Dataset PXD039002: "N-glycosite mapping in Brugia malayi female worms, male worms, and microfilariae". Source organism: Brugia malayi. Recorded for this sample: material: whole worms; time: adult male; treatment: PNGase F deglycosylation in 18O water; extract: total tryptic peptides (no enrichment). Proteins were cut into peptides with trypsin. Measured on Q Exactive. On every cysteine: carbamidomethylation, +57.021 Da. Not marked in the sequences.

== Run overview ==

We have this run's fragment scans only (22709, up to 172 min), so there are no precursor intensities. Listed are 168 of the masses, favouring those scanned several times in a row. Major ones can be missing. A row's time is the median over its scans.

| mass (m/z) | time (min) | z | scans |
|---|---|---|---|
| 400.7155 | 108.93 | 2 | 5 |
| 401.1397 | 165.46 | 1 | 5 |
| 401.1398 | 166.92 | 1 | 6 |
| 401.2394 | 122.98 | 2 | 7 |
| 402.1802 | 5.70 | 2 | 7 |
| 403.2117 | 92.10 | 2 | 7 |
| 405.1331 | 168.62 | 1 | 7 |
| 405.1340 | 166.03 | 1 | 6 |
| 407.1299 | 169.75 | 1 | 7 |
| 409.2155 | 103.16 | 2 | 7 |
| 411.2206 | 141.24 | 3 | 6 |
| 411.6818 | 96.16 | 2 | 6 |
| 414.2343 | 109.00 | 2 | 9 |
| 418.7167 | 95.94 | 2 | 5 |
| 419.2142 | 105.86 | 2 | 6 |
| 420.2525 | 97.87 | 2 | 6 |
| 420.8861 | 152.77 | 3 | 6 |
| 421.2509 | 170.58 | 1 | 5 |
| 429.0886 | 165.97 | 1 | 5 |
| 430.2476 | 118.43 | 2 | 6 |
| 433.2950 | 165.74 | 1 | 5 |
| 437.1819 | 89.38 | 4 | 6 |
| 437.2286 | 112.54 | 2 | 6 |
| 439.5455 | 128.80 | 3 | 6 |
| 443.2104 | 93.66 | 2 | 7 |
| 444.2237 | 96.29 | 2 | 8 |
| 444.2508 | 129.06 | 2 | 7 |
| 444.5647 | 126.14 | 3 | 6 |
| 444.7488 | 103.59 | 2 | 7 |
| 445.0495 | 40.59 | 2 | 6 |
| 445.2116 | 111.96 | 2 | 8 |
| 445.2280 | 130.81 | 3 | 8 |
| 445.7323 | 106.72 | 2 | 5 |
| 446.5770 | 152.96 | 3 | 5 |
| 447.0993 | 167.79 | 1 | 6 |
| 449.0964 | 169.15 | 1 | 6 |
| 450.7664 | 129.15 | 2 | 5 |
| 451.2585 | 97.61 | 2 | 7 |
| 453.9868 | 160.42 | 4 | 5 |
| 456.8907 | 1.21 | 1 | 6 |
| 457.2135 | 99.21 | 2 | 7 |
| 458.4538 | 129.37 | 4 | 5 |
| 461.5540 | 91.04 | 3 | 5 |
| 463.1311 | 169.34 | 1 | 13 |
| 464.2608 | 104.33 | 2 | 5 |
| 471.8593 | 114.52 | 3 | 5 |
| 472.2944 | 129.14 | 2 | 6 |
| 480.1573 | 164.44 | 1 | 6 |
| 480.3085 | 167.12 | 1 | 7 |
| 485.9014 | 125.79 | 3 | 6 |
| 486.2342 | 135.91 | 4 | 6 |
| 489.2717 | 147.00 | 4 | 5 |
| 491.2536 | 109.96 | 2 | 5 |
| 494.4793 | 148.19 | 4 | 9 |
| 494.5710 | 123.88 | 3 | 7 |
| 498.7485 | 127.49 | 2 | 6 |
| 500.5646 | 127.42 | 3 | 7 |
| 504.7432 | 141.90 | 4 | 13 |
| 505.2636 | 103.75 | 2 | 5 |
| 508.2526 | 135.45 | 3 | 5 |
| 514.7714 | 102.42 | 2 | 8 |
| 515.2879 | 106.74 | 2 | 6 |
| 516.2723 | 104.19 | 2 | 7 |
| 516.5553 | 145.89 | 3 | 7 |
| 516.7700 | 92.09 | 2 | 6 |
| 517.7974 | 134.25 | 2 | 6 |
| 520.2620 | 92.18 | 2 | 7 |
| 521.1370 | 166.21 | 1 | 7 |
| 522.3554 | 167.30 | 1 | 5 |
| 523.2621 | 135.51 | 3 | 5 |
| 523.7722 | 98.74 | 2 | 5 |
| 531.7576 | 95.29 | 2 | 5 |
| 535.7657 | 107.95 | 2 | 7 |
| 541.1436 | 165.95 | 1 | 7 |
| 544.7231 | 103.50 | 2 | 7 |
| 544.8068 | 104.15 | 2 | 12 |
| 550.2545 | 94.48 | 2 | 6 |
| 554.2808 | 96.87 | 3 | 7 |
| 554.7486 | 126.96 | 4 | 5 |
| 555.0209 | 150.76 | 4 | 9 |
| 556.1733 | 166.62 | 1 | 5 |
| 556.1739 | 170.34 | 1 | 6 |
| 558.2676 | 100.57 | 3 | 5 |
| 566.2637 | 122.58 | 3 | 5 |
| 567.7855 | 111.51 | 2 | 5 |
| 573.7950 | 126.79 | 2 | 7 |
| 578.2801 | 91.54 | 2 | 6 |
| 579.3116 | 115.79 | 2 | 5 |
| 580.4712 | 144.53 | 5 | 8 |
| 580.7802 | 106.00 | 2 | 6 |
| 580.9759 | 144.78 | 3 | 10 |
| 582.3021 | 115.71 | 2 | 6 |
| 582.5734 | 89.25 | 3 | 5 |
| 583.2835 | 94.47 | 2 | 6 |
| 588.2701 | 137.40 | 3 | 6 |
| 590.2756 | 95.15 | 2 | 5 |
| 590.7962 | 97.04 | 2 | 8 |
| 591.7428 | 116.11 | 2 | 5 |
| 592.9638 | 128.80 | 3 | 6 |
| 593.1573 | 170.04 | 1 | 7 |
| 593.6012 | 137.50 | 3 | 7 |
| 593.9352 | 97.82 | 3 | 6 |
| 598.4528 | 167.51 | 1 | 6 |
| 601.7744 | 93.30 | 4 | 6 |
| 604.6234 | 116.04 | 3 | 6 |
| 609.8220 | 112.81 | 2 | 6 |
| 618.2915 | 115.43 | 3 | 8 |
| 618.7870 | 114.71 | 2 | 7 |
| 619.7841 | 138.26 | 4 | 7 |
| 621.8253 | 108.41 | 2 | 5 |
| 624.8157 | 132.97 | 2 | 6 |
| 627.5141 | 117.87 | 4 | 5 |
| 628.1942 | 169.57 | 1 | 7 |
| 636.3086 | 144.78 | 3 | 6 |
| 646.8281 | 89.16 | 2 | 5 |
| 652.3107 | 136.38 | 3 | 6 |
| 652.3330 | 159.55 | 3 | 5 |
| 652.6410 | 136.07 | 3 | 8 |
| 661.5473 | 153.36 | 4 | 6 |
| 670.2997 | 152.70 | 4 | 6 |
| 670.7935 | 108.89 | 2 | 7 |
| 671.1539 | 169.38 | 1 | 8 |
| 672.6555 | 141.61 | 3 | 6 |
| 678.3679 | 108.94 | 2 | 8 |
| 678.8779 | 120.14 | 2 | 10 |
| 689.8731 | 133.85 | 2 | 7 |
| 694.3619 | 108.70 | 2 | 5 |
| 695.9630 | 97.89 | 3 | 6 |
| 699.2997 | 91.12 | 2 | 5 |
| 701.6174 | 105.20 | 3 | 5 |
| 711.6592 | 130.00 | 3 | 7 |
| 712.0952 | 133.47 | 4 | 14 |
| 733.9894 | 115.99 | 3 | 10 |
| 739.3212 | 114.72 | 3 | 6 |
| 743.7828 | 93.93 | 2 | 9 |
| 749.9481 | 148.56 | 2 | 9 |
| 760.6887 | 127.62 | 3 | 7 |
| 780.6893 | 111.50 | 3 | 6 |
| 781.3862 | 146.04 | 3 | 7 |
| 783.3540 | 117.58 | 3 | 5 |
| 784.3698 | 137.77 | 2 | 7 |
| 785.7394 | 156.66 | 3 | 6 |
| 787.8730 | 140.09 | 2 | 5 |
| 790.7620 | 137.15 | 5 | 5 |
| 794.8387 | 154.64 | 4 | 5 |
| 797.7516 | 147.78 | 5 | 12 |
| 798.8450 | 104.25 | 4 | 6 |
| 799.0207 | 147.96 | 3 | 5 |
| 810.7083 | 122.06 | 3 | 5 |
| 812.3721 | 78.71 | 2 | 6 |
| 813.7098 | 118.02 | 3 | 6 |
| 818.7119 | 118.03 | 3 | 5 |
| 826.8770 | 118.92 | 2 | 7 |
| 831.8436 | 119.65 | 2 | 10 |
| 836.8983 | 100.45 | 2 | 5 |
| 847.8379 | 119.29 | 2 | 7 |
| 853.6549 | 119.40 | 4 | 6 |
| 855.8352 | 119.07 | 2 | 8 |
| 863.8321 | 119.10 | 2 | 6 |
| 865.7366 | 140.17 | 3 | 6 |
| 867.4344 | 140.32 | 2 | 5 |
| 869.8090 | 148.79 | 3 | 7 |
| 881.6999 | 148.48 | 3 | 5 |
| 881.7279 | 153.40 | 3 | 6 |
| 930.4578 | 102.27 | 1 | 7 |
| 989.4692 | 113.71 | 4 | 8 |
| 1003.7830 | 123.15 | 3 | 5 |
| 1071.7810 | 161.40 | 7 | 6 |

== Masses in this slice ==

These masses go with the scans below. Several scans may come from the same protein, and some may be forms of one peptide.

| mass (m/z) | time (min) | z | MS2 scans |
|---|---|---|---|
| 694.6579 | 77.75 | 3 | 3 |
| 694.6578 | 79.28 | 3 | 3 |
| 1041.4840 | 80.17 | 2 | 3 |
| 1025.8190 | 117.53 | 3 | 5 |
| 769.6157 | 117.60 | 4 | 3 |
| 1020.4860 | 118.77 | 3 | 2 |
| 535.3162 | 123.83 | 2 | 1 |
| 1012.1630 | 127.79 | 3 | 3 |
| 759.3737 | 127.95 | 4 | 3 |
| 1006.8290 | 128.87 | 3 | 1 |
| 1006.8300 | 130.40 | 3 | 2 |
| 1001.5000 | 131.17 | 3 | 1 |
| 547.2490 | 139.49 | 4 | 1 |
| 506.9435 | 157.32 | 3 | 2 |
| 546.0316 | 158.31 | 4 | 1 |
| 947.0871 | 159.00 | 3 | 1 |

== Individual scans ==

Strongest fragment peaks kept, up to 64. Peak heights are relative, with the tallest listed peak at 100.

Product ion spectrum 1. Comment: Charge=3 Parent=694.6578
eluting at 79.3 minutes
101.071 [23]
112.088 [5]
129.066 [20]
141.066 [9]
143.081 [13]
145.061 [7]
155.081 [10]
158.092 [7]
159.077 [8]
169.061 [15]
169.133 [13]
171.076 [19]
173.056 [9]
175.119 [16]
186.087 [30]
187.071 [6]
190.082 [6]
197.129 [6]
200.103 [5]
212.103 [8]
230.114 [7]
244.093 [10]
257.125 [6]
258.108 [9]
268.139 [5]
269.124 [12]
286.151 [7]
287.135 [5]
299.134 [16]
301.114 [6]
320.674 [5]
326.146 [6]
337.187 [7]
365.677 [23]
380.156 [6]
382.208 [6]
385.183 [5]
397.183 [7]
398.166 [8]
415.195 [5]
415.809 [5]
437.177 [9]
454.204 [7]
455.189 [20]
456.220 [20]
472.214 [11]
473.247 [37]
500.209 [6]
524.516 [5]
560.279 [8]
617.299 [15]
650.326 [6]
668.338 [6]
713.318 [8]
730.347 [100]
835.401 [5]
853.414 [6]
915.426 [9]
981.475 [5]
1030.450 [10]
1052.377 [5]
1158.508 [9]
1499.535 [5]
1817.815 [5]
Fragment annotation: 175.119 [y1], 473.247 [y4], 560.279 [y5], 617.299 [y6], 730.347 [y7], 365.677 [y7++], 915.426 [y9], 1030.450 [y10], 1158.508 [y12], 186.087 [b2], 287.135 [b3], 415.195 [b4], 472.214 [b5], 668.338 [b7], 853.414 [b9], 981.475 [b11], 286.151 [y2-NH3], 456.220 [y4-NH3], 713.318 [y7-NH3], 169.061 [b2-NH3], 269.124 [b3-H2O], 397.183 [b4-H2O], 398.166 [b4-NH3], 454.204 [b5-H2O], 455.189 [b5-NH3], 650.326 [b7-H2O], 835.401 [b9-H2O], 101.071 [a1], 158.092 [a2], 129.066 [int AG], 141.066 [int GT-H2O], 143.081 [int P[Oxidation]G-CO], 145.061 [int GS], 155.081 [int GP], 159.077 [int GT], 169.133 [int PV-CO], 171.076 [int P[Oxidation]G], 173.056 [int DG], 187.071 [int AD], 197.129 [int PV], 200.103 [int QA], 212.103 [int TQ-H2O], 230.114 [int TQ], 244.093 [int GAD], 257.125 [int GQA], 258.108 [int P[Oxidation]GS], 299.134 [int GQP[Oxidation]], 301.114 [int DGQ], 382.208 [int QGPV], 112.088 [immonium R-NH3]
Top candidate: QGTQGPVGQAGADGQP[Oxidation]GSP[Oxidation]GQR - likely, 75%

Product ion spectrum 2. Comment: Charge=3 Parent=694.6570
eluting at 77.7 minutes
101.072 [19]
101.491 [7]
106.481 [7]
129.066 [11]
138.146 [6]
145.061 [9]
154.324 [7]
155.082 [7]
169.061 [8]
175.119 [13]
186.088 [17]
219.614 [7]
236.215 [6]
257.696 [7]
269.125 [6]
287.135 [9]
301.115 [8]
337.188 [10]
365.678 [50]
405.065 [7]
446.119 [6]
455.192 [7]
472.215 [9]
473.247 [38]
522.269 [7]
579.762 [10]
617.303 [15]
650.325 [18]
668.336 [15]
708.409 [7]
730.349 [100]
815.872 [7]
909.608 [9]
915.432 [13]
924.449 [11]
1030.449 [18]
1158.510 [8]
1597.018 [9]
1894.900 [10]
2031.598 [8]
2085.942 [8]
Fragment annotation: 175.119 [y1], 473.247 [y4], 617.303 [y6], 730.349 [y7], 365.678 [y7++], 915.432 [y9], 1030.449 [y10], 1158.510 [y12], 579.762 [y12++], 186.088 [b2], 287.135 [b3], 472.215 [b5], 668.336 [b7], 924.449 [b10], 169.061 [b2-NH3], 269.125 [b3-H2O], 455.192 [b5-NH3], 650.325 [b7-H2O], 101.072 [a1], 129.066 [int AG], 145.061 [int GS], 155.082 [int GP], 301.115 [int DGQ]
Top candidate: QGTQGPVGQAGADGQP[Oxidation]GSP[Oxidation]GQR - likely, 75%

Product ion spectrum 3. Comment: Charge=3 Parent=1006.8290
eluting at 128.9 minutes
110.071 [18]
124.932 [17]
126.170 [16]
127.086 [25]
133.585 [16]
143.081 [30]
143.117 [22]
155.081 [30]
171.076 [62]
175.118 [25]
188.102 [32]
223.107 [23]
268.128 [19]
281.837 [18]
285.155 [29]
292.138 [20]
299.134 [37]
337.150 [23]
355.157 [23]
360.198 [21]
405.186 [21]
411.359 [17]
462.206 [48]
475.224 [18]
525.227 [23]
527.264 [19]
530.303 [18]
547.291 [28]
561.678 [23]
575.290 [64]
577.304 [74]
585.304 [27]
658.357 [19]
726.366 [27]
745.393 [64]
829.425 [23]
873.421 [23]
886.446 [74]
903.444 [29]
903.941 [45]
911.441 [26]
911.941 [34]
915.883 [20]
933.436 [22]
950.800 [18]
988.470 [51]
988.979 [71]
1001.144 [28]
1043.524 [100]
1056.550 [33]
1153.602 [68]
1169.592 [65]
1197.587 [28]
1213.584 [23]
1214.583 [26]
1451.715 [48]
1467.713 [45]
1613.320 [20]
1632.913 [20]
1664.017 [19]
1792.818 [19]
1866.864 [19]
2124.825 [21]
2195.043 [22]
Fragment annotation: 175.118 [y1], 360.198 [y3], 530.303 [y5], 658.357 [y6], 829.425 [y8], 886.446 [y9], 1056.550 [y11], 1153.602 [y12], 577.304 [y12++], 1451.715 [y15], 726.366 [y15++], 903.444 [y19++], 988.470 [y21++], 575.290 [b6], 745.393 [b8], 1043.524 [b11], 1213.584 [b13], 933.436 [b20++], 143.117 [a2], 1001.144 [precursor-NH3+++], 127.086 [int GP-CO], 143.081 [int P[Oxidation]G-CO], 155.081 [int GP], 171.076 [int P[Oxidation]G], 268.128 [int P[Oxidation]GP], 285.155 [int GLGG], 292.138 [int GPH], 299.134 [int P[Oxidation]GQ], 355.157 [int PP[Oxidation]GS], 405.186 [int P[Oxidation]GPH], 462.206 [int P[Oxidation]GPHG], 525.227 [int P[Oxidation]GPP[Oxidation]GS], 110.071 [immonium H], 903.941 [y19++ isotope], 988.979 [y21++ isotope], 1214.583 [b13 isotope]
Top candidate: GLP[Oxidation]GPHGLP[Oxidation]GQP[Oxidation]GPP[Oxidation]GSP[Oxidation]GQPGLGGNQGLQGR - unlikely, 30%

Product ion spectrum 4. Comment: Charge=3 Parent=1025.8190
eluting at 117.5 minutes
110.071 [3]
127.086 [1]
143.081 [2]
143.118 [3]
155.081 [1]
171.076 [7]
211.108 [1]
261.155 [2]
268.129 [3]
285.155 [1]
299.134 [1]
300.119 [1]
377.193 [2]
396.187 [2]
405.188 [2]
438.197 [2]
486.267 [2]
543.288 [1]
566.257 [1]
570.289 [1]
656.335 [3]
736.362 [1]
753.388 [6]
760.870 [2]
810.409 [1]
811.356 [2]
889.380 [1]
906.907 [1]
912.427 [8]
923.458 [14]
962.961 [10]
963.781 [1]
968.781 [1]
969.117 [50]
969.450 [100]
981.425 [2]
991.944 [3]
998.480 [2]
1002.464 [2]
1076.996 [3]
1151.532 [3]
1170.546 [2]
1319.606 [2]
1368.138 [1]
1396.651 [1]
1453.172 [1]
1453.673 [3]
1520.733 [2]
Fragment annotation: 261.155 [y3], 486.267 [y5], 543.288 [y6], 656.335 [y7], 753.388 [y8], 810.409 [y9], 923.458 [y10], 1520.733 [y16], 760.870 [y16++], 962.961 [y20++], 998.480 [y21++], 1170.546 [y25++], 1319.606 [y28++], 1368.138 [y29++], 1396.651 [y30++], 1453.172 [y31++], 969.117 [y31+++], 736.362 [b8], 1151.532 [b13], 991.944 [b21++], 1076.996 [b23++], 143.118 [a2], 268.129 [int P[Oxidation]GP], 299.134 [int P[Oxidation]GQ], 300.119 [int P[Oxidation]GE], 396.187 [int PP[Oxidation]GQ], 405.188 [int PP[Oxidation]GH], 438.197 [int P[Oxidation]GPP[Oxidation]G], 566.257 [int P[Oxidation]GPP[Oxidation]GQ], 110.071 [immonium H], 969.450 [y31+++ isotope], 1453.673 [y31++ isotope]
Top candidate: GLP[Oxidation]GPP[Oxidation]GQSGEAAPP[Oxidation]GHP[Oxidation]GEQGIP[Oxidation]GPP[Oxidation]GPQGGK - likely, 65%

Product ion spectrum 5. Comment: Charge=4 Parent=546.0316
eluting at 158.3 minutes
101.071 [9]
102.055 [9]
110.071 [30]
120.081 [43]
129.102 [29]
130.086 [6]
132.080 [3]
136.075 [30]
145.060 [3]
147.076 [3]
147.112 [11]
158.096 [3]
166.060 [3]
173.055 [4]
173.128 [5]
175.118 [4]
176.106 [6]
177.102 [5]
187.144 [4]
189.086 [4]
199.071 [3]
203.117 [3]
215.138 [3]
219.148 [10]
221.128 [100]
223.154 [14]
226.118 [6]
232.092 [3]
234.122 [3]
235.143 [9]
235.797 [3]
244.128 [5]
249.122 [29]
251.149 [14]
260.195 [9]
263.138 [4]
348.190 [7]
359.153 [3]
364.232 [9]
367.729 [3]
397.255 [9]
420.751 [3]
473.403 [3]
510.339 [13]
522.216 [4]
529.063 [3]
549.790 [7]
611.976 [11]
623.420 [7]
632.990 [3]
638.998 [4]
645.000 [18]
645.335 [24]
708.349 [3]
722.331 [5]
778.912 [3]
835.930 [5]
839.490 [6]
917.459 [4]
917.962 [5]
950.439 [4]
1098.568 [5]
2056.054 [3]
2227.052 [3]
Fragment annotation: 147.112 [y1], 260.195 [y2], 397.255 [y3], 510.339 [y4], 623.420 [y5], 839.490 [y7], 1098.568 [y10], 549.790 [y10++], 835.930 [y15++], 917.459 [y16++], 611.976 [y16+++], 645.000 [y17+++], 249.122 [b2], 348.190 [b3], 129.102 [y1-H2O], 130.086 [y1-NH3], 367.729 [y6-H2O++], 221.128 [a2], 145.060 [int GS], 173.055 [int DG], 187.144 [int TI-CO], 215.138 [int TI], 223.154 [int LH-CO], 232.092 [int GSS], 235.143 [int VY-CO], 244.128 [int DK], 251.149 [int LH], 263.138 [int VY], 359.153 [int DKD], 364.232 [int ILH], 522.216 [int YDKD], 102.055 [immonium E], 110.071 [immonium H], 120.081 [immonium F], 136.075 [immonium Y], 645.335 [y17+++ isotope], 917.962 [y16++ isotope]
Top candidate: TFVYDKDTIDGSSEILHIK - confident, 99%

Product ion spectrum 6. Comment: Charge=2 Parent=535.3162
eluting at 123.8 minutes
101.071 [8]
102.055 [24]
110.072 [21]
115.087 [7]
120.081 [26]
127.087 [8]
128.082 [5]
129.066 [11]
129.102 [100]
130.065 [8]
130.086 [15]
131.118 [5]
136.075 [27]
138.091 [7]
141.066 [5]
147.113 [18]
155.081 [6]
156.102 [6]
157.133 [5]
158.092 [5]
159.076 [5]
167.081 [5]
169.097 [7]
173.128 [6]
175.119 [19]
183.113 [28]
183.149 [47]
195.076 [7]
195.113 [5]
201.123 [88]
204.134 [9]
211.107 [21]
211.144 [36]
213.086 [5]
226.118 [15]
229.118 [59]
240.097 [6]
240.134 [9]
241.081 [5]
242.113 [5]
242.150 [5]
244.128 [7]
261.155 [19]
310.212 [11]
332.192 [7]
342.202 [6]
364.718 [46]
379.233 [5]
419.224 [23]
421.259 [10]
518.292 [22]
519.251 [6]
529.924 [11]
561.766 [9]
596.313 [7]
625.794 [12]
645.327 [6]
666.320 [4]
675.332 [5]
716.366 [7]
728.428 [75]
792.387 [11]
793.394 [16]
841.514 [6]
Fragment annotation: 147.113 [y1], 261.155 [y2], 332.192 [y3], 419.224 [y4], 518.292 [y5], 728.428 [y7], 364.718 [y7++], 841.514 [y8], 421.259 [y8++], 229.118 [b2], 342.202 [b3], 129.102 [y1-H2O], 130.086 [y1-NH3], 244.128 [y2-NH3], 211.107 [b2-H2O], 102.055 [a1], 201.123 [a2], 141.066 [int SA-H2O], 159.076 [int SA], 183.149 [int IP-CO], 211.144 [int IP], 310.212 [int VIP]
Top candidate: EVIPIVSANK - confident, 99%

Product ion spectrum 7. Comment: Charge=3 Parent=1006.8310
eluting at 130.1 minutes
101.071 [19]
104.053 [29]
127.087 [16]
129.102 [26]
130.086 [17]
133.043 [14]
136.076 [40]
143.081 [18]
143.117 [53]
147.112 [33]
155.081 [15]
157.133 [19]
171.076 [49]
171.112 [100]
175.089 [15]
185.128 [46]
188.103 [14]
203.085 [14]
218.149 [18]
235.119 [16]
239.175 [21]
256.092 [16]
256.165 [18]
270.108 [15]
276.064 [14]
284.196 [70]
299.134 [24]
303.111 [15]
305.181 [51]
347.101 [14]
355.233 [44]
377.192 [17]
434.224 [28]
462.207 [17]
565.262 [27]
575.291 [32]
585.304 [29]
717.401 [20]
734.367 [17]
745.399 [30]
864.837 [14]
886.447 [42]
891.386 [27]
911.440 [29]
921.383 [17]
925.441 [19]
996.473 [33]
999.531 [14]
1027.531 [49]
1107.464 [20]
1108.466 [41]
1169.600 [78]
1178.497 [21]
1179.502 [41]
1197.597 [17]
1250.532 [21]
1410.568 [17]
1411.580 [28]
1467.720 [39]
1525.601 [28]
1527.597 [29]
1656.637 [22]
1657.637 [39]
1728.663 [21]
Fragment annotation: 886.447 [y9], 999.531 [y10], 1169.600 [y12], 585.304 [y12++], 1467.720 [y15], 734.367 [y15++], 911.440 [y19++], 996.473 [y21++], 171.112 [b2], 575.291 [b6], 745.399 [b8], 1027.531 [b11], 1197.597 [b13], 925.441 [b20++], 143.117 [a2], 256.165 [a3], 717.401 [a8], 299.134 [int GQP[Oxidation]], 462.207 [int P[Oxidation]GPHG], 101.071 [immonium Q]
Top candidate: GLP[Oxidation]GPHGLPGQP[Oxidation]GPP[Oxidation]GSP[Oxidation]GQP[Oxidation]GLGGNQGLQGR - unlikely, 35%

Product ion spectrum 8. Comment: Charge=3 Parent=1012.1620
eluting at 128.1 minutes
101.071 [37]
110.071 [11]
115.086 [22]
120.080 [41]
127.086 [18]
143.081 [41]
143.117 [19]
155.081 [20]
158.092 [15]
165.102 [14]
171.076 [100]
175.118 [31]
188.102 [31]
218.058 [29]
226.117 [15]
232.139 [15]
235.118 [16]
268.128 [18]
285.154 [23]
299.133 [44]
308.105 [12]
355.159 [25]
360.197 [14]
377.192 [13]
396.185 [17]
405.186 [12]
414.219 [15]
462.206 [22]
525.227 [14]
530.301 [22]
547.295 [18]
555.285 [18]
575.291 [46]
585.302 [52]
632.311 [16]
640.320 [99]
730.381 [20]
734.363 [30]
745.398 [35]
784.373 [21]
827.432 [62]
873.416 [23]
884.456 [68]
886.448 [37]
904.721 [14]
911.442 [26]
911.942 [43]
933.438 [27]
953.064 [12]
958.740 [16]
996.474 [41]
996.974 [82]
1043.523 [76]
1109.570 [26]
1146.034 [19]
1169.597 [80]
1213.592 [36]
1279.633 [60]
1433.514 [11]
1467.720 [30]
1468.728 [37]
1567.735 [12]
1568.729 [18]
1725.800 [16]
Fragment annotation: 175.118 [y1], 232.139 [y2], 360.197 [y3], 530.301 [y5], 886.448 [y9], 1169.597 [y12], 585.302 [y12++], 1467.720 [y15], 734.363 [y15++], 911.442 [y19++], 996.474 [y21++], 575.291 [b6], 632.311 [b7], 745.398 [b8], 1043.523 [b11], 1213.592 [b13], 1567.735 [b17], 784.373 [b17++], 933.438 [b20++], 158.092 [y1-NH3], 143.117 [a2], 547.295 [a6], 268.128 [int P[Oxidation]GP], 285.154 [int GLGG], 299.133 [int P[Oxidation]GQ], 355.159 [int PP[Oxidation]GS], 396.185 [int QP[Oxidation]GP], 405.186 [int P[Oxidation]GPH], 462.206 [int P[Oxidation]GPHG], 525.227 [int P[Oxidation]GPP[Oxidation]GS], 101.071 [immonium Q], 110.071 [immonium H], 911.942 [y19++ isotope], 996.974 [y21++ isotope], 1468.728 [y15 isotope], 1568.729 [b17 isotope]
Top candidate: GLP[Oxidation]GPHGLP[Oxidation]GQP[Oxidation]GPP[Oxidation]GSP[Oxidation]GQP[Oxidation]GLGGNQGLQGR - unlikely, 35%

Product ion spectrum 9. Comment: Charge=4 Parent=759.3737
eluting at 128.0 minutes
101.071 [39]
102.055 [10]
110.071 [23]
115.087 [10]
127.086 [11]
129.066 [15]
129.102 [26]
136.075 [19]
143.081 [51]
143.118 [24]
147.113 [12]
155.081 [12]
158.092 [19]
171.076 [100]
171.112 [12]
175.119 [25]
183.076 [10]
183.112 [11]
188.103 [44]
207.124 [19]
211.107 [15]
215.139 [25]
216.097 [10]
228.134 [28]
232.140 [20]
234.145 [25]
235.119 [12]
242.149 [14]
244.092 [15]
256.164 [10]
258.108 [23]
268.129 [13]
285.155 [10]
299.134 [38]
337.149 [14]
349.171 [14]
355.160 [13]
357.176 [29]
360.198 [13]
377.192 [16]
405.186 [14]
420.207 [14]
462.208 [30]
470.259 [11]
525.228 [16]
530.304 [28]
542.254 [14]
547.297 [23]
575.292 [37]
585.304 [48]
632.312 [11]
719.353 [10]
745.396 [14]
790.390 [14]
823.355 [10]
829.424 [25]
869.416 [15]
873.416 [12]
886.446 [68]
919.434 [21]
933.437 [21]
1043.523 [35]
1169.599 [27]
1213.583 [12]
Fragment annotation: 175.119 [y1], 232.140 [y2], 360.198 [y3], 530.304 [y5], 829.424 [y8], 886.446 [y9], 1169.599 [y12], 585.304 [y12++], 171.112 [b2], 575.292 [b6], 632.312 [b7], 745.396 [b8], 1043.523 [b11], 1213.583 [b13], 869.416 [b19++], 933.437 [b20++], 158.092 [y1-NH3], 143.118 [a2], 256.164 [a3], 547.297 [a6], 228.134 [int GLG], 258.108 [int P[Oxidation]GS], 268.129 [int P[Oxidation]GP], 285.155 [int GLGG], 299.134 [int P[Oxidation]GQ], 355.160 [int PP[Oxidation]GS], 405.186 [int P[Oxidation]GPH], 462.208 [int P[Oxidation]GPHG], 525.228 [int P[Oxidation]GPP[Oxidation]GS], 101.071 [immonium Q], 110.071 [immonium H]
Top candidate: GLP[Oxidation]GPHGLP[Oxidation]GQP[Oxidation]GPP[Oxidation]GSP[Oxidation]GQP[Oxidation]GLGGNQGLQGR - unlikely, 30%

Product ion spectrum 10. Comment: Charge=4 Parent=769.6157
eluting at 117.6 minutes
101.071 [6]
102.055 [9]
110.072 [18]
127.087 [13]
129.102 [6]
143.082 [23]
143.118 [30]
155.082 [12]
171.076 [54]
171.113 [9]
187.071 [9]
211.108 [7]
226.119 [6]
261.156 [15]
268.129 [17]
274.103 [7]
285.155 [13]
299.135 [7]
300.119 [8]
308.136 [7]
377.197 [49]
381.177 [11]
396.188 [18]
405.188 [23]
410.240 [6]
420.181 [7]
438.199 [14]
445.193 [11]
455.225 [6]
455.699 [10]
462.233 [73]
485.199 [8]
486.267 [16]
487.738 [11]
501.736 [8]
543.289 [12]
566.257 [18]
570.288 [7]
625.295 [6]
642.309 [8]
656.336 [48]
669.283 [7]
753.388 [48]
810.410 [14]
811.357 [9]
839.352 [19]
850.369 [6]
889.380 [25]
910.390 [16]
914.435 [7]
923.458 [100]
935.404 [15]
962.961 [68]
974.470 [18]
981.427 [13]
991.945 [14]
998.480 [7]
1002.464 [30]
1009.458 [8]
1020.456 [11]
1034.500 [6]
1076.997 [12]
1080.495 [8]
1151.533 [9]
Fragment annotation: 261.156 [y3], 486.267 [y5], 543.289 [y6], 656.336 [y7], 753.388 [y8], 377.197 [y8++], 810.410 [y9], 923.458 [y10], 462.233 [y10++], 914.435 [y19++], 962.961 [y20++], 642.309 [y20+++], 998.480 [y21++], 171.113 [b2], 1009.458 [b11], 1080.495 [b12], 1151.533 [b13], 991.945 [b21++], 1020.456 [b22++], 1076.997 [b23++], 129.102 [y1-H2O], 143.118 [a2], 127.087 [int GP-CO], 143.082 [int AA], 155.082 [int GP], 171.076 [int P[Oxidation]G], 187.071 [int GE], 211.108 [int PP[Oxidation]], 226.119 [int PQ], 268.129 [int P[Oxidation]GP], 274.103 [int SGE], 299.135 [int P[Oxidation]GQ], 300.119 [int P[Oxidation]GE], 308.136 [int P[Oxidation]GH], 381.177 [int P[Oxidation]GPP[Oxidation]], 396.188 [int PP[Oxidation]GQ], 405.188 [int PP[Oxidation]GH], 438.199 [int P[Oxidation]GPP[Oxidation]G], 485.199 [int P[Oxidation]GEQG], 566.257 [int P[Oxidation]GPP[Oxidation]GQ], 101.071 [immonium Q], 102.055 [immonium E], 110.072 [immonium H]
Top candidate: GLP[Oxidation]GPP[Oxidation]GQSGEAAPP[Oxidation]GHP[Oxidation]GEQGIP[Oxidation]GPP[Oxidation]GPQGGK - unlikely, 30%

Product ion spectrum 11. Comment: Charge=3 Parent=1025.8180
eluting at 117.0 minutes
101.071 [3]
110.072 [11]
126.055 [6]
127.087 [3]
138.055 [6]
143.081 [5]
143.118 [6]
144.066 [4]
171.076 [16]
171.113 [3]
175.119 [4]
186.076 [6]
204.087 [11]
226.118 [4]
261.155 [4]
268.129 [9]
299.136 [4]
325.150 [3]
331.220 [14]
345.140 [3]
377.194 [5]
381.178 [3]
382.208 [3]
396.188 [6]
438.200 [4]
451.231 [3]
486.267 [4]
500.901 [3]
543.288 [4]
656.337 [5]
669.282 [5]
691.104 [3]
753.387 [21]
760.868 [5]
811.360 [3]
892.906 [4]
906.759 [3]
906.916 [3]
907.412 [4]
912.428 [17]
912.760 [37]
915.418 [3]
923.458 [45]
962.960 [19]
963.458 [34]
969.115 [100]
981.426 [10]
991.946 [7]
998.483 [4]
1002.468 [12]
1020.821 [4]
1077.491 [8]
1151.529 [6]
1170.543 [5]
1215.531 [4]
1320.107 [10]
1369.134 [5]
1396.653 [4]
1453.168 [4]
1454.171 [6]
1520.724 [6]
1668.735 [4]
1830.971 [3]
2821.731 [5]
Fragment annotation: 261.155 [y3], 486.267 [y5], 543.288 [y6], 656.337 [y7], 753.387 [y8], 377.194 [y8++], 923.458 [y10], 1520.724 [y16], 760.868 [y16++], 962.960 [y20++], 998.483 [y21++], 1170.543 [y25++], 1396.653 [y30++], 1453.168 [y31++], 969.115 [y31+++], 171.113 [b2], 1151.529 [b13], 991.946 [b21++], 143.118 [a2], 268.129 [int GP[Oxidation]P], 325.150 [int GP[Oxidation]PG], 345.140 [int SGEA], 381.178 [int P[Oxidation]GP[Oxidation]P], 396.188 [int P[Oxidation]PGQ], 438.200 [int P[Oxidation]GP[Oxidation]PG], 101.071 [immonium Q], 110.072 [immonium H], 963.458 [y20++ isotope]
Top candidate: GLP[Oxidation]GP[Oxidation]PGQSGEAAPP[Oxidation]GHP[Oxidation]GEQGIP[Oxidation]GPP[Oxidation]GPQGGK - unlikely, 20% or GLP[Oxidation]GPP[Oxidation]GQSGEAAP[Oxidation]PGHP[Oxidation]GEQGIP[Oxidation]GPP[Oxidation]GPQGGK - unlikely, 20%
The fragments leave the site open.

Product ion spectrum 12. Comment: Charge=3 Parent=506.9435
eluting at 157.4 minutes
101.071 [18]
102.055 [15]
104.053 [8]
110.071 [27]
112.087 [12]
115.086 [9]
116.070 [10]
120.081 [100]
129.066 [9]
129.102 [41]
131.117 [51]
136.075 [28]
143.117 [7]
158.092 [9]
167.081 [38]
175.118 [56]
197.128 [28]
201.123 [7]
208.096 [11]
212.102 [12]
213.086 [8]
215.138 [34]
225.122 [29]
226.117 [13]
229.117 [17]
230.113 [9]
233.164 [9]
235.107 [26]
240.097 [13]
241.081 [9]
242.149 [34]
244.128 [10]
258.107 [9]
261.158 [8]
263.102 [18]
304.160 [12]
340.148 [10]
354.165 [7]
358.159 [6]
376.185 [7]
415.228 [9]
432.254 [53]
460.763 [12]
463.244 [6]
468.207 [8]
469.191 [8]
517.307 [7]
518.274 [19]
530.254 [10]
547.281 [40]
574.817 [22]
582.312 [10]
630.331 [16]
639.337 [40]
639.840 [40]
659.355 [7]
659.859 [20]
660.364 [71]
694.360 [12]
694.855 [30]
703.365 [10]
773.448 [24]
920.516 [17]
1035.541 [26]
Fragment annotation: 175.118 [y1], 304.160 [y2], 432.254 [y3], 547.281 [y4], 660.364 [y5], 773.448 [y6], 920.516 [y7], 460.763 [y7++], 1035.541 [y8], 518.274 [y8++], 574.817 [y9++], 639.337 [y10++], 703.365 [y11++], 242.149 [b2], 158.092 [y1-NH3], 415.228 [y3-NH3], 530.254 [y4-NH3], 630.331 [y10-H2O++], 694.360 [y11-H2O++], 694.855 [y11-NH3++], 225.122 [b2-NH3], 354.165 [b3-NH3], 201.123 [int LD-CO], 229.117 [int LD], 230.113 [int QE-CO], 233.164 [int FL-CO], 235.107 [int DF-CO], 240.097 [int QE-H2O], 244.128 [int DK], 258.107 [int QE], 261.158 [int FL], 263.102 [int DF], 340.148 [int ELD-H2O], 358.159 [int ELD], 376.185 [int LDF], 101.071 [immonium Q], 102.055 [immonium E], 112.087 [immonium R-NH3], 120.081 [immonium F], 639.840 [y10++ isotope]
Top candidate: LQELDFLLDKER - confident, 99%

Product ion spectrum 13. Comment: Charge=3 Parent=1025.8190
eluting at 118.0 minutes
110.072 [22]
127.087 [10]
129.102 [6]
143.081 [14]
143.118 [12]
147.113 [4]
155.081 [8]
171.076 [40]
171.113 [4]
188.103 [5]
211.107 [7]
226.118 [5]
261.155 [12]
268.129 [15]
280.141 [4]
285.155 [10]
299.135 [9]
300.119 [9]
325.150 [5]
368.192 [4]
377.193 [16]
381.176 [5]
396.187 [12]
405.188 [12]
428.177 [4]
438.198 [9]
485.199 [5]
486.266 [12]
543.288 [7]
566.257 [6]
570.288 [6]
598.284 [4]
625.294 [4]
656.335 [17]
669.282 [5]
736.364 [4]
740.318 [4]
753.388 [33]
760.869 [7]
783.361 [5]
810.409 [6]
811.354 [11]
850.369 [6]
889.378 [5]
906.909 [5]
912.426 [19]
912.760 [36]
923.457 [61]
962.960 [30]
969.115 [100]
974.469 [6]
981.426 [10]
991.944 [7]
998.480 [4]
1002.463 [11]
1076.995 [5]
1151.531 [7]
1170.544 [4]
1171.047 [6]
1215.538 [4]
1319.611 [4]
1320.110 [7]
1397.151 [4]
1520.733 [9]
Fragment annotation: 147.113 [y1], 261.155 [y3], 486.266 [y5], 543.288 [y6], 656.335 [y7], 753.388 [y8], 810.409 [y9], 923.457 [y10], 1520.733 [y16], 760.869 [y16++], 962.960 [y20++], 998.480 [y21++], 1170.544 [y25++], 1319.611 [y28++], 969.115 [y31+++], 171.113 [b2], 736.364 [b8], 1151.531 [b13], 991.944 [b21++], 1076.995 [b23++], 129.102 [y1-H2O], 143.118 [a2], 268.129 [int P[Oxidation]GP], 299.135 [int P[Oxidation]GQ], 300.119 [int P[Oxidation]GE], 325.150 [int GPP[Oxidation]G], 381.176 [int P[Oxidation]GPP[Oxidation]], 396.187 [int PP[Oxidation]GQ], 405.188 [int PP[Oxidation]GH], 428.177 [int P[Oxidation]GEQ], 438.198 [int P[Oxidation]GPP[Oxidation]G], 485.199 [int P[Oxidation]GEQG], 566.257 [int P[Oxidation]GPP[Oxidation]GQ], 598.284 [int P[Oxidation]GEQGI], 110.072 [immonium H], 1171.047 [y25++ isotope], 1320.110 [y28++ isotope]
Top candidate: GLP[Oxidation]GPP[Oxidation]GQSGEAAPP[Oxidation]GHP[Oxidation]GEQGIP[Oxidation]GPP[Oxidation]GPQGGK - unlikely, 35%

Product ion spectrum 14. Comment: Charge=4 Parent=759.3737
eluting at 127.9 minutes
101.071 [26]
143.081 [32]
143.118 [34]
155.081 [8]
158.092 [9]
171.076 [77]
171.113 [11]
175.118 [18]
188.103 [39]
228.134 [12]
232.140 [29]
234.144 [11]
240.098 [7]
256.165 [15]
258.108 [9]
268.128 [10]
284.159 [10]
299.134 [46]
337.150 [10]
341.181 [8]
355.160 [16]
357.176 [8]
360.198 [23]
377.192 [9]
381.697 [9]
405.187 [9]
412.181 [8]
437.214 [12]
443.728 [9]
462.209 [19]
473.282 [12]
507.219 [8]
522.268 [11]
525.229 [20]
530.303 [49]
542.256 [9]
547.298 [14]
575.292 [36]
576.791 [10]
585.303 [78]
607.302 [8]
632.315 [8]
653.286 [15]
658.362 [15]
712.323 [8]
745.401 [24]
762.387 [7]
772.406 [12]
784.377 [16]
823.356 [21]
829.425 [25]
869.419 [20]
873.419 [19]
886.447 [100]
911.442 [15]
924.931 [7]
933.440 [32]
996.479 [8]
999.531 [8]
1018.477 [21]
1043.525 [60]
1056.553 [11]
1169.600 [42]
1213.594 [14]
Fragment annotation: 175.118 [y1], 232.140 [y2], 360.198 [y3], 473.282 [y4], 530.303 [y5], 658.362 [y6], 772.406 [y7], 829.425 [y8], 886.447 [y9], 443.728 [y9++], 999.531 [y10], 1056.553 [y11], 1169.600 [y12], 585.303 [y12++], 911.442 [y19++], 996.479 [y21++], 171.113 [b2], 284.159 [b3], 341.181 [b4], 575.292 [b6], 632.315 [b7], 745.401 [b8], 1043.525 [b11], 522.268 [b11++], 1213.594 [b13], 607.302 [b13++], 784.377 [b17++], 869.419 [b19++], 933.440 [b20++], 1018.477 [b22++], 158.092 [y1-NH3], 576.791 [y12-NH3++], 924.931 [b20-NH3++], 143.118 [a2], 256.165 [a3], 547.298 [a6], 143.081 [int P[Oxidation]G-CO], 155.081 [int GP], 171.076 [int P[Oxidation]G], 228.134 [int GLG], 240.098 [int P[Oxidation]GS-H2O], 258.108 [int P[Oxidation]GS], 268.128 [int P[Oxidation]GP], 299.134 [int P[Oxidation]GQ], 355.160 [int PP[Oxidation]GS], 405.187 [int P[Oxidation]GPH], 412.181 [int P[Oxidation]GQP[Oxidation]], 462.209 [int P[Oxidation]GPHG], 525.229 [int P[Oxidation]GPP[Oxidation]GS], 101.071 [immonium Q]
Top candidate: GLP[Oxidation]GPHGLP[Oxidation]GQP[Oxidation]GPP[Oxidation]GSP[Oxidation]GQP[Oxidation]GLGGNQGLQGR - likely, 70%

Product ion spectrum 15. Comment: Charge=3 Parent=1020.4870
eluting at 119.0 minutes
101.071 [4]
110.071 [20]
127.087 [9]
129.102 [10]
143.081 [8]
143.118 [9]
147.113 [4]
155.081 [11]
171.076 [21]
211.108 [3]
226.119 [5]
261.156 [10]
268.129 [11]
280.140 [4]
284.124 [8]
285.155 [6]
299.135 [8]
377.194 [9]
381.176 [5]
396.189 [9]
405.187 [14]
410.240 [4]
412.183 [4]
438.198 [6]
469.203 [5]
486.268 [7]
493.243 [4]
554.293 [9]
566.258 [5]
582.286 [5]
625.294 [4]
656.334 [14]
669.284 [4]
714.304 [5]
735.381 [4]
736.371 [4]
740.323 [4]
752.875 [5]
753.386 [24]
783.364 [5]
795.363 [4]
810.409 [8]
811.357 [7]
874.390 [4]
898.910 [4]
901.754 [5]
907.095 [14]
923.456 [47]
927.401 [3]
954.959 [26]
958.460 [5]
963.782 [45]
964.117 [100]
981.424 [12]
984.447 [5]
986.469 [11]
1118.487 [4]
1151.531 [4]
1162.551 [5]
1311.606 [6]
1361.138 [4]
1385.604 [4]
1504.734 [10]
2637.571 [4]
Fragment annotation: 147.113 [y1], 261.156 [y3], 486.268 [y5], 656.334 [y7], 753.386 [y8], 377.194 [y8++], 810.409 [y9], 923.456 [y10], 1504.734 [y16], 752.875 [y16++], 954.959 [y20++], 1162.551 [y25++], 1311.606 [y28++], 963.782 [y31+++], 736.371 [b8], 1151.531 [b13], 129.102 [y1-H2O], 143.118 [a2], 268.129 [int P[Oxidation]GP], 284.124 [int PGE], 299.135 [int P[Oxidation]GQ], 381.176 [int P[Oxidation]GPP[Oxidation]], 396.189 [int PP[Oxidation]GQ], 405.187 [int PP[Oxidation]GH], 412.183 [int PGEQ], 438.198 [int P[Oxidation]GPP[Oxidation]G], 469.203 [int PGEQG], 493.243 [int PP[Oxidation]GPQ], 566.258 [int P[Oxidation]GPP[Oxidation]GQ], 582.286 [int PGEQGI], 101.071 [immonium Q], 110.071 [immonium H], 964.117 [y31+++ isotope]
Top candidate: GLP[Oxidation]GPP[Oxidation]GQSGEAAPP[Oxidation]GHPGEQGIP[Oxidation]GPP[Oxidation]GPQGGK - unlikely, 35%

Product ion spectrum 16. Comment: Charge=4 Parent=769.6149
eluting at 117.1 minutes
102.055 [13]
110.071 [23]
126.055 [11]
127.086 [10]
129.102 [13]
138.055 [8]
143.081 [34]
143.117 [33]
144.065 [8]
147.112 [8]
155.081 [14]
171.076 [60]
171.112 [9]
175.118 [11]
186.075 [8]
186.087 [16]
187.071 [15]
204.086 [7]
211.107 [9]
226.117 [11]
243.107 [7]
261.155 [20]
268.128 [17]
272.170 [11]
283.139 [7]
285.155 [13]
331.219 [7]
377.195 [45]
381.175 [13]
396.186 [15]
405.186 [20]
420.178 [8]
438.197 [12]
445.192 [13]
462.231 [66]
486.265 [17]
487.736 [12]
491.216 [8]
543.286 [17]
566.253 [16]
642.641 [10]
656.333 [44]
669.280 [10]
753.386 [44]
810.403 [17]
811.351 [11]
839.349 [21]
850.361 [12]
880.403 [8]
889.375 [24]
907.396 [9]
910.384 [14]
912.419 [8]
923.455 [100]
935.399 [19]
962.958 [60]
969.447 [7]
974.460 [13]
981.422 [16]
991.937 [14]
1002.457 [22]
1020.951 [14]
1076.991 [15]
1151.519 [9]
Fragment annotation: 147.112 [y1], 261.155 [y3], 486.265 [y5], 543.286 [y6], 656.333 [y7], 753.386 [y8], 377.195 [y8++], 810.403 [y9], 923.455 [y10], 462.231 [y10++], 962.958 [y20++], 912.419 [y29+++], 171.112 [b2], 1151.519 [b13], 991.937 [b21++], 1076.991 [b23++], 129.102 [y1-H2O], 143.117 [a2], 127.086 [int PG-CO], 143.081 [int AA], 155.081 [int PG], 171.076 [int P[Oxidation]G], 186.087 [int GQ], 187.071 [int GE], 211.107 [int P[Oxidation]P], 226.117 [int PQ], 243.107 [int QGG], 268.128 [int GP[Oxidation]P], 283.139 [int PGQ], 381.175 [int P[Oxidation]GP[Oxidation]P], 396.186 [int P[Oxidation]PGQ], 405.186 [int PP[Oxidation]GH], 438.197 [int P[Oxidation]GP[Oxidation]PG], 566.253 [int P[Oxidation]GP[Oxidation]PGQ], 102.055 [immonium E], 110.071 [immonium H]
Top candidate: GLP[Oxidation]GP[Oxidation]PGQSGEAAPP[Oxidation]GHP[Oxidation]GEQGIP[Oxidation]GPP[Oxidation]GPQGGK - unlikely, 20% or GLP[Oxidation]GPP[Oxidation]GQSGEAAP[Oxidation]PGHP[Oxidation]GEQGIP[Oxidation]GPP[Oxidation]GPQGGK - unlikely, 15%
The fragments leave the site open.

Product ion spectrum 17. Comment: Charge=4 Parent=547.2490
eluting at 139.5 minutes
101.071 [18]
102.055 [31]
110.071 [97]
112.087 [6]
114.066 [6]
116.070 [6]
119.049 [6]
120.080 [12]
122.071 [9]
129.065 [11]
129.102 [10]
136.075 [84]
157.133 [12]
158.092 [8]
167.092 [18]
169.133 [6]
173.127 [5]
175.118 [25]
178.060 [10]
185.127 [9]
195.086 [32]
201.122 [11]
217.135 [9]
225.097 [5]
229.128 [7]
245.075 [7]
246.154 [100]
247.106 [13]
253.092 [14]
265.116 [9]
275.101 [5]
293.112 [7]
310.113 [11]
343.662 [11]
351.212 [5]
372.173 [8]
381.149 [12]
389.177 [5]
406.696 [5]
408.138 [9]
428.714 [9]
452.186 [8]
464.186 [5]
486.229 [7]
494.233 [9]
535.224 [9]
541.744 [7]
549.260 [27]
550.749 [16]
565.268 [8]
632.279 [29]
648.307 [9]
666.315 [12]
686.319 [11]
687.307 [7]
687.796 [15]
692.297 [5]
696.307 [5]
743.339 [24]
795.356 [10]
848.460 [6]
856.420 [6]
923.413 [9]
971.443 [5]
Fragment annotation: 175.118 [y1], 246.154 [y2], 549.260 [y5], 686.319 [y6], 343.662 [y6++], 743.339 [y7], 372.173 [y7++], 856.420 [y8], 428.714 [y8++], 971.443 [y9], 486.229 [y9++], 550.749 [y10++], 632.279 [y11++], 696.307 [y12++], 185.127 [b2], 494.233 [b5], 565.268 [b6], 666.315 [b7], 795.356 [b8], 923.413 [b9], 158.092 [y1-NH3], 229.128 [y2-NH3], 541.744 [y10-H2O++], 687.307 [y12-H2O++], 687.796 [y12-NH3++], 648.307 [b7-H2O], 389.177 [b8-H2O++], 535.224 [b10-NH3++], 157.133 [a2], 129.065 [int AG], 167.092 [int GH-CO], 195.086 [int GH], 225.097 [int HS], 245.075 [int ED], 253.092 [int HD], 265.116 [int YE-CO], 275.101 [int YE-H2O], 293.112 [int YE], 310.113 [int GHD], 381.149 [int AGHD], 408.138 [int YED], 101.071 [immonium Q], 102.055 [immonium E], 110.071 [immonium H], 112.087 [immonium R-NH3], 136.075 [immonium Y]
Top candidate: LAGHDATEQYEDIGHSTDAR - confident, 99%

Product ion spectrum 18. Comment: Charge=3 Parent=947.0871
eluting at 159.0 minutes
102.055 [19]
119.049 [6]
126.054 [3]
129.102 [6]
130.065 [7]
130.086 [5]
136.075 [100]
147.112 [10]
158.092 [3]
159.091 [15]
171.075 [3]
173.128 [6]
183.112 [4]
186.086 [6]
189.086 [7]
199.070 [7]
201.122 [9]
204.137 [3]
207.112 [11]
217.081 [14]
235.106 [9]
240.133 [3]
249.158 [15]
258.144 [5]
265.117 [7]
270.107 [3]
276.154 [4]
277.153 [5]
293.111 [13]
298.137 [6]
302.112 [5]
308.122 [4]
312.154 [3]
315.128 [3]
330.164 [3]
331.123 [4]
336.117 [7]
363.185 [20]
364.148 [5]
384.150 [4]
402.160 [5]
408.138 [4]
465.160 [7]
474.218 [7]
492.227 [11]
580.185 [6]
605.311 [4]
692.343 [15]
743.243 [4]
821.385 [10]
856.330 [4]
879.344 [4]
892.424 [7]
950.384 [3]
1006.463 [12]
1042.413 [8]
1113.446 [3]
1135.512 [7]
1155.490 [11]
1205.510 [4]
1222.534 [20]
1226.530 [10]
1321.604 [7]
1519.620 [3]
Fragment annotation: -
Top candidate: unknown

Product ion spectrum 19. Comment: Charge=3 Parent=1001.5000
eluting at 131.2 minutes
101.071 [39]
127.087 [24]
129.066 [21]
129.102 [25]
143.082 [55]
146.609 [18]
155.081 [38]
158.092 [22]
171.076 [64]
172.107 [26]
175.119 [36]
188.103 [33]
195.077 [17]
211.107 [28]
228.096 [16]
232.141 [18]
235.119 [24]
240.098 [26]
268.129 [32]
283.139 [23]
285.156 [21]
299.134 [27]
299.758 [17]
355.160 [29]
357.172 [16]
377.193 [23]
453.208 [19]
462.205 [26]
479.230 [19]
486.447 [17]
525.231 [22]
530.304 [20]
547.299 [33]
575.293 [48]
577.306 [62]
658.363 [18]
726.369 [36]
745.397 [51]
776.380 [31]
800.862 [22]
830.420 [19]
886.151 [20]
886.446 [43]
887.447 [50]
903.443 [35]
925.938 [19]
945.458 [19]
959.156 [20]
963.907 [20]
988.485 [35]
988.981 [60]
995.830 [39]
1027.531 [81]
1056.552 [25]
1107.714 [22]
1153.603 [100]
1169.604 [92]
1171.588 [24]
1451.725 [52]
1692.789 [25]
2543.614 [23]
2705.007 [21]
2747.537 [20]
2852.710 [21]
Fragment annotation: 175.119 [y1], 232.141 [y2], 530.304 [y5], 658.363 [y6], 886.446 [y9], 1056.552 [y11], 1153.603 [y12], 577.306 [y12++], 1451.725 [y15], 726.369 [y15++], 903.443 [y19++], 988.485 [y21++], 575.293 [b6], 745.397 [b8], 1027.531 [b11], 776.380 [b17++], 158.092 [y1-NH3], 547.299 [a6], 995.830 [precursor-NH3+++], 268.129 [int P[Oxidation]GP], 283.139 [int PGQ], 285.156 [int GLGG], 299.134 [int GQP[Oxidation]], 355.160 [int PP[Oxidation]GS], 453.208 [int PGQP[Oxidation]G], 462.205 [int P[Oxidation]GPHG], 525.231 [int P[Oxidation]GPP[Oxidation]GS], 101.071 [immonium Q], 988.981 [y21++ isotope]
Top candidate: GLP[Oxidation]GPHGLPGQP[Oxidation]GPP[Oxidation]GSP[Oxidation]GQPGLGGNQGLQGR - unlikely, 35%

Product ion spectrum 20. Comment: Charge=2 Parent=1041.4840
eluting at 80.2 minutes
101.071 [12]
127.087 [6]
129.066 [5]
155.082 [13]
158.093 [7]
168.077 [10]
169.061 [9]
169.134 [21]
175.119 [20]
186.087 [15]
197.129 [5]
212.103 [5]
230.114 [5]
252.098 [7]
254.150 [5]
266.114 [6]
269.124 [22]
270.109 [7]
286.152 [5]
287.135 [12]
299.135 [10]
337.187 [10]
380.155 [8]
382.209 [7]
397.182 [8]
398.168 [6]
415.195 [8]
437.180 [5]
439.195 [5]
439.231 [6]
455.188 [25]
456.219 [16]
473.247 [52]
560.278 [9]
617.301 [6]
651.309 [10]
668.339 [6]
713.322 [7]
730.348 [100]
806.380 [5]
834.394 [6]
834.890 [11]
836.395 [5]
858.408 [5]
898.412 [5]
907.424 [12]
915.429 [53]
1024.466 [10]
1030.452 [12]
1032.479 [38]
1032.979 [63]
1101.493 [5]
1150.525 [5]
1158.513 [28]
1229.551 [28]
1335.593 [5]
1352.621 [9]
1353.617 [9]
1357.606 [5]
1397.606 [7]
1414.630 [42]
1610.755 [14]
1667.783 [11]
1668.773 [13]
Fragment annotation: 175.119 [y1], 473.247 [y4], 560.278 [y5], 617.301 [y6], 730.348 [y7], 858.408 [y8], 915.429 [y9], 1030.452 [y10], 1101.493 [y11], 1158.513 [y12], 1229.551 [y13], 1357.606 [y14], 1414.630 [y15], 1610.755 [y17], 1667.783 [y18], 834.394 [y18++], 898.412 [y19++], 186.087 [b2], 287.135 [b3], 415.195 [b4], 668.339 [b7], 1352.621 [b15], 286.152 [y2-NH3], 456.219 [y4-NH3], 713.322 [y7-NH3], 1397.606 [y15-NH3], 168.077 [b2-H2O], 169.061 [b2-NH3], 269.124 [b3-H2O], 270.109 [b3-NH3], 397.182 [b4-H2O], 398.168 [b4-NH3], 455.188 [b5-NH3], 651.309 [b7-NH3], 836.395 [b9-NH3], 907.424 [b10-NH3], 1335.593 [b15-NH3], 101.071 [a1], 158.093 [a2], 1032.479 [precursor-H2O++], 1032.979 [precursor-NH3++], 127.087 [int GP-CO], 129.066 [int AG], 155.082 [int GP], 169.134 [int PV-CO], 197.129 [int PV], 212.103 [int TQ-H2O], 230.114 [int TQ], 254.150 [int GPV], 299.135 [int GQP[Oxidation]], 382.209 [int QGPV], 834.890 [y18++ isotope], 1353.617 [b15 isotope], 1668.773 [y18 isotope]
Top candidate: QGTQGPVGQAGADGQP[Oxidation]GSP[Oxidation]GQR - likely, 75%

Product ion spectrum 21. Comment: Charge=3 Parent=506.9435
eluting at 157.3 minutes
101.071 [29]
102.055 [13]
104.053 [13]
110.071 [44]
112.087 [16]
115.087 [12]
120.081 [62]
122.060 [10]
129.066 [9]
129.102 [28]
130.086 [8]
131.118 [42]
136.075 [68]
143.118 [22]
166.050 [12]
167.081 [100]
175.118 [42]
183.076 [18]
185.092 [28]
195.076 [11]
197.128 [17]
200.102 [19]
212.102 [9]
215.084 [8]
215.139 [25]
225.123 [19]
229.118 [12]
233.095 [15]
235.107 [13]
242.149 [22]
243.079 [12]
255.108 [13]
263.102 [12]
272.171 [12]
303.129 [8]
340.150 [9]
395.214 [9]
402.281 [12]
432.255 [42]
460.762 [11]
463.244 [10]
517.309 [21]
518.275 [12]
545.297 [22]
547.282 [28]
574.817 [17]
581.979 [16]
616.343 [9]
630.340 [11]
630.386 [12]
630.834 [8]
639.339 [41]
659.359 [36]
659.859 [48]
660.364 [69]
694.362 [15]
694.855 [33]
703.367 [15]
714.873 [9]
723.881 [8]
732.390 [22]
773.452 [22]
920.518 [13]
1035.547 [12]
The same precursor as scan 12 and at about the same time. Shared peaks include that scan's y6, y7, y7++, y8, y8++, y9++, y10++ and y11++.
Fragment annotation: 175.118 [y1], 432.255 [y3], 547.282 [y4], 660.364 [y5], 773.452 [y6], 920.518 [y7], 460.762 [y7++], 1035.547 [y8], 518.275 [y8++], 574.817 [y9++], 639.339 [y10++], 703.367 [y11++], 242.149 [b2], 694.362 [y11-H2O++], 694.855 [y11-NH3++], 225.123 [b2-NH3], 101.071 [immonium Q], 102.055 [immonium E], 112.087 [immonium R-NH3], 120.081 [immonium F]
Top candidate: LQELDFLLDKER - confident, 99%

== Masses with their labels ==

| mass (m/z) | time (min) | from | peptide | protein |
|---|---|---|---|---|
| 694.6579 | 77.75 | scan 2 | QGTQGPVGQAGADGQP[Oxidation]GSP[Oxidation]GQR (uncertain) | Bm8043 (A0A0K0JUL3), if the peptide is right |
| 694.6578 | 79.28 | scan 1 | QGTQGPVGQAGADGQP[Oxidation]GSP[Oxidation]GQR (uncertain) | Bm8043 (A0A0K0JUL3), if the peptide is right |
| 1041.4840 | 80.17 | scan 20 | QGTQGPVGQAGADGQP[Oxidation]GSP[Oxidation]GQR (uncertain) | Bm8043 (A0A0K0JUL3), if the peptide is right |
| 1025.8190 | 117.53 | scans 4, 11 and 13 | GLP[Oxidation]GPP[Oxidation]GQSGEAAPP[Oxidation]GHP[Oxidation]GEQGIP[Oxidation]GPP[Oxidation]GPQGGK (uncertain) | Bm8043 (A0A0K0JUL3), if the peptide is right |
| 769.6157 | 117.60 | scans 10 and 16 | GLP[Oxidation]GPP[Oxidation]GQSGEAAPP[Oxidation]GHP[Oxidation]GEQGIP[Oxidation]GPP[Oxidation]GPQGGK (only a guess) | Bm8043 (A0A0K0JUL3), if the peptide is right |
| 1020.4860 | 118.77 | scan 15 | GLP[Oxidation]GPP[Oxidation]GQSGEAAPP[Oxidation]GHPGEQGIP[Oxidation]GPP[Oxidation]GPQGGK (only a guess) | Bm8043 (A0A0K0JUL3), if the peptide is right |
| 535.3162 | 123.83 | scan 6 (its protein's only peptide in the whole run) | EVIPIVSANK | bma-coq-3 (rests on one peptide) |
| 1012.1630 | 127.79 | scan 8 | GLP[Oxidation]GPHGLP[Oxidation]GQP[Oxidation]GPP[Oxidation]GSP[Oxidation]GQP[Oxidation]GLGGNQGLQGR (only a guess) | Bm8043 (A0A0K0JUL3), if the peptide is right |
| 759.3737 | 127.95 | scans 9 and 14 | GLP[Oxidation]GPHGLP[Oxidation]GQP[Oxidation]GPP[Oxidation]GSP[Oxidation]GQP[Oxidation]GLGGNQGLQGR (uncertain) | Bm8043 (A0A0K0JUL3), if the peptide is right |
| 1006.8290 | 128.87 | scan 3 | GLP[Oxidation]GPHGLP[Oxidation]GQP[Oxidation]GPP[Oxidation]GSP[Oxidation]GQPGLGGNQGLQGR (only a guess) | Bm8043 (A0A0K0JUL3), if the peptide is right |
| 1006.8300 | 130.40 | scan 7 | GLP[Oxidation]GPHGLPGQP[Oxidation]GPP[Oxidation]GSP[Oxidation]GQP[Oxidation]GLGGNQGLQGR (only a guess) | Bm8043 (A0A0K0JUL3), if the peptide is right |
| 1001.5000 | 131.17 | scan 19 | GLP[Oxidation]GPHGLPGQP[Oxidation]GPP[Oxidation]GSP[Oxidation]GQPGLGGNQGLQGR (only a guess) | Bm8043 (A0A0K0JUL3), if the peptide is right |
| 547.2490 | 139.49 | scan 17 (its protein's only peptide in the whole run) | LAGHDATEQYEDIGHSTDAR | Cytochrome b5 (A0A7I4KE15) (rests on one peptide) |
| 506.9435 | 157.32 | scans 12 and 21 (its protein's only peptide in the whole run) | LQELDFLLDKER | Bm59 (rests on one peptide) |
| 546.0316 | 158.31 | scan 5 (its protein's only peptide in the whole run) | TFVYDKDTIDGSSEILHIK | Uncharacterized protein (A0A4E9FIH2) (rests on one peptide) |
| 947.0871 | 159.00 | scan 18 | no label | - |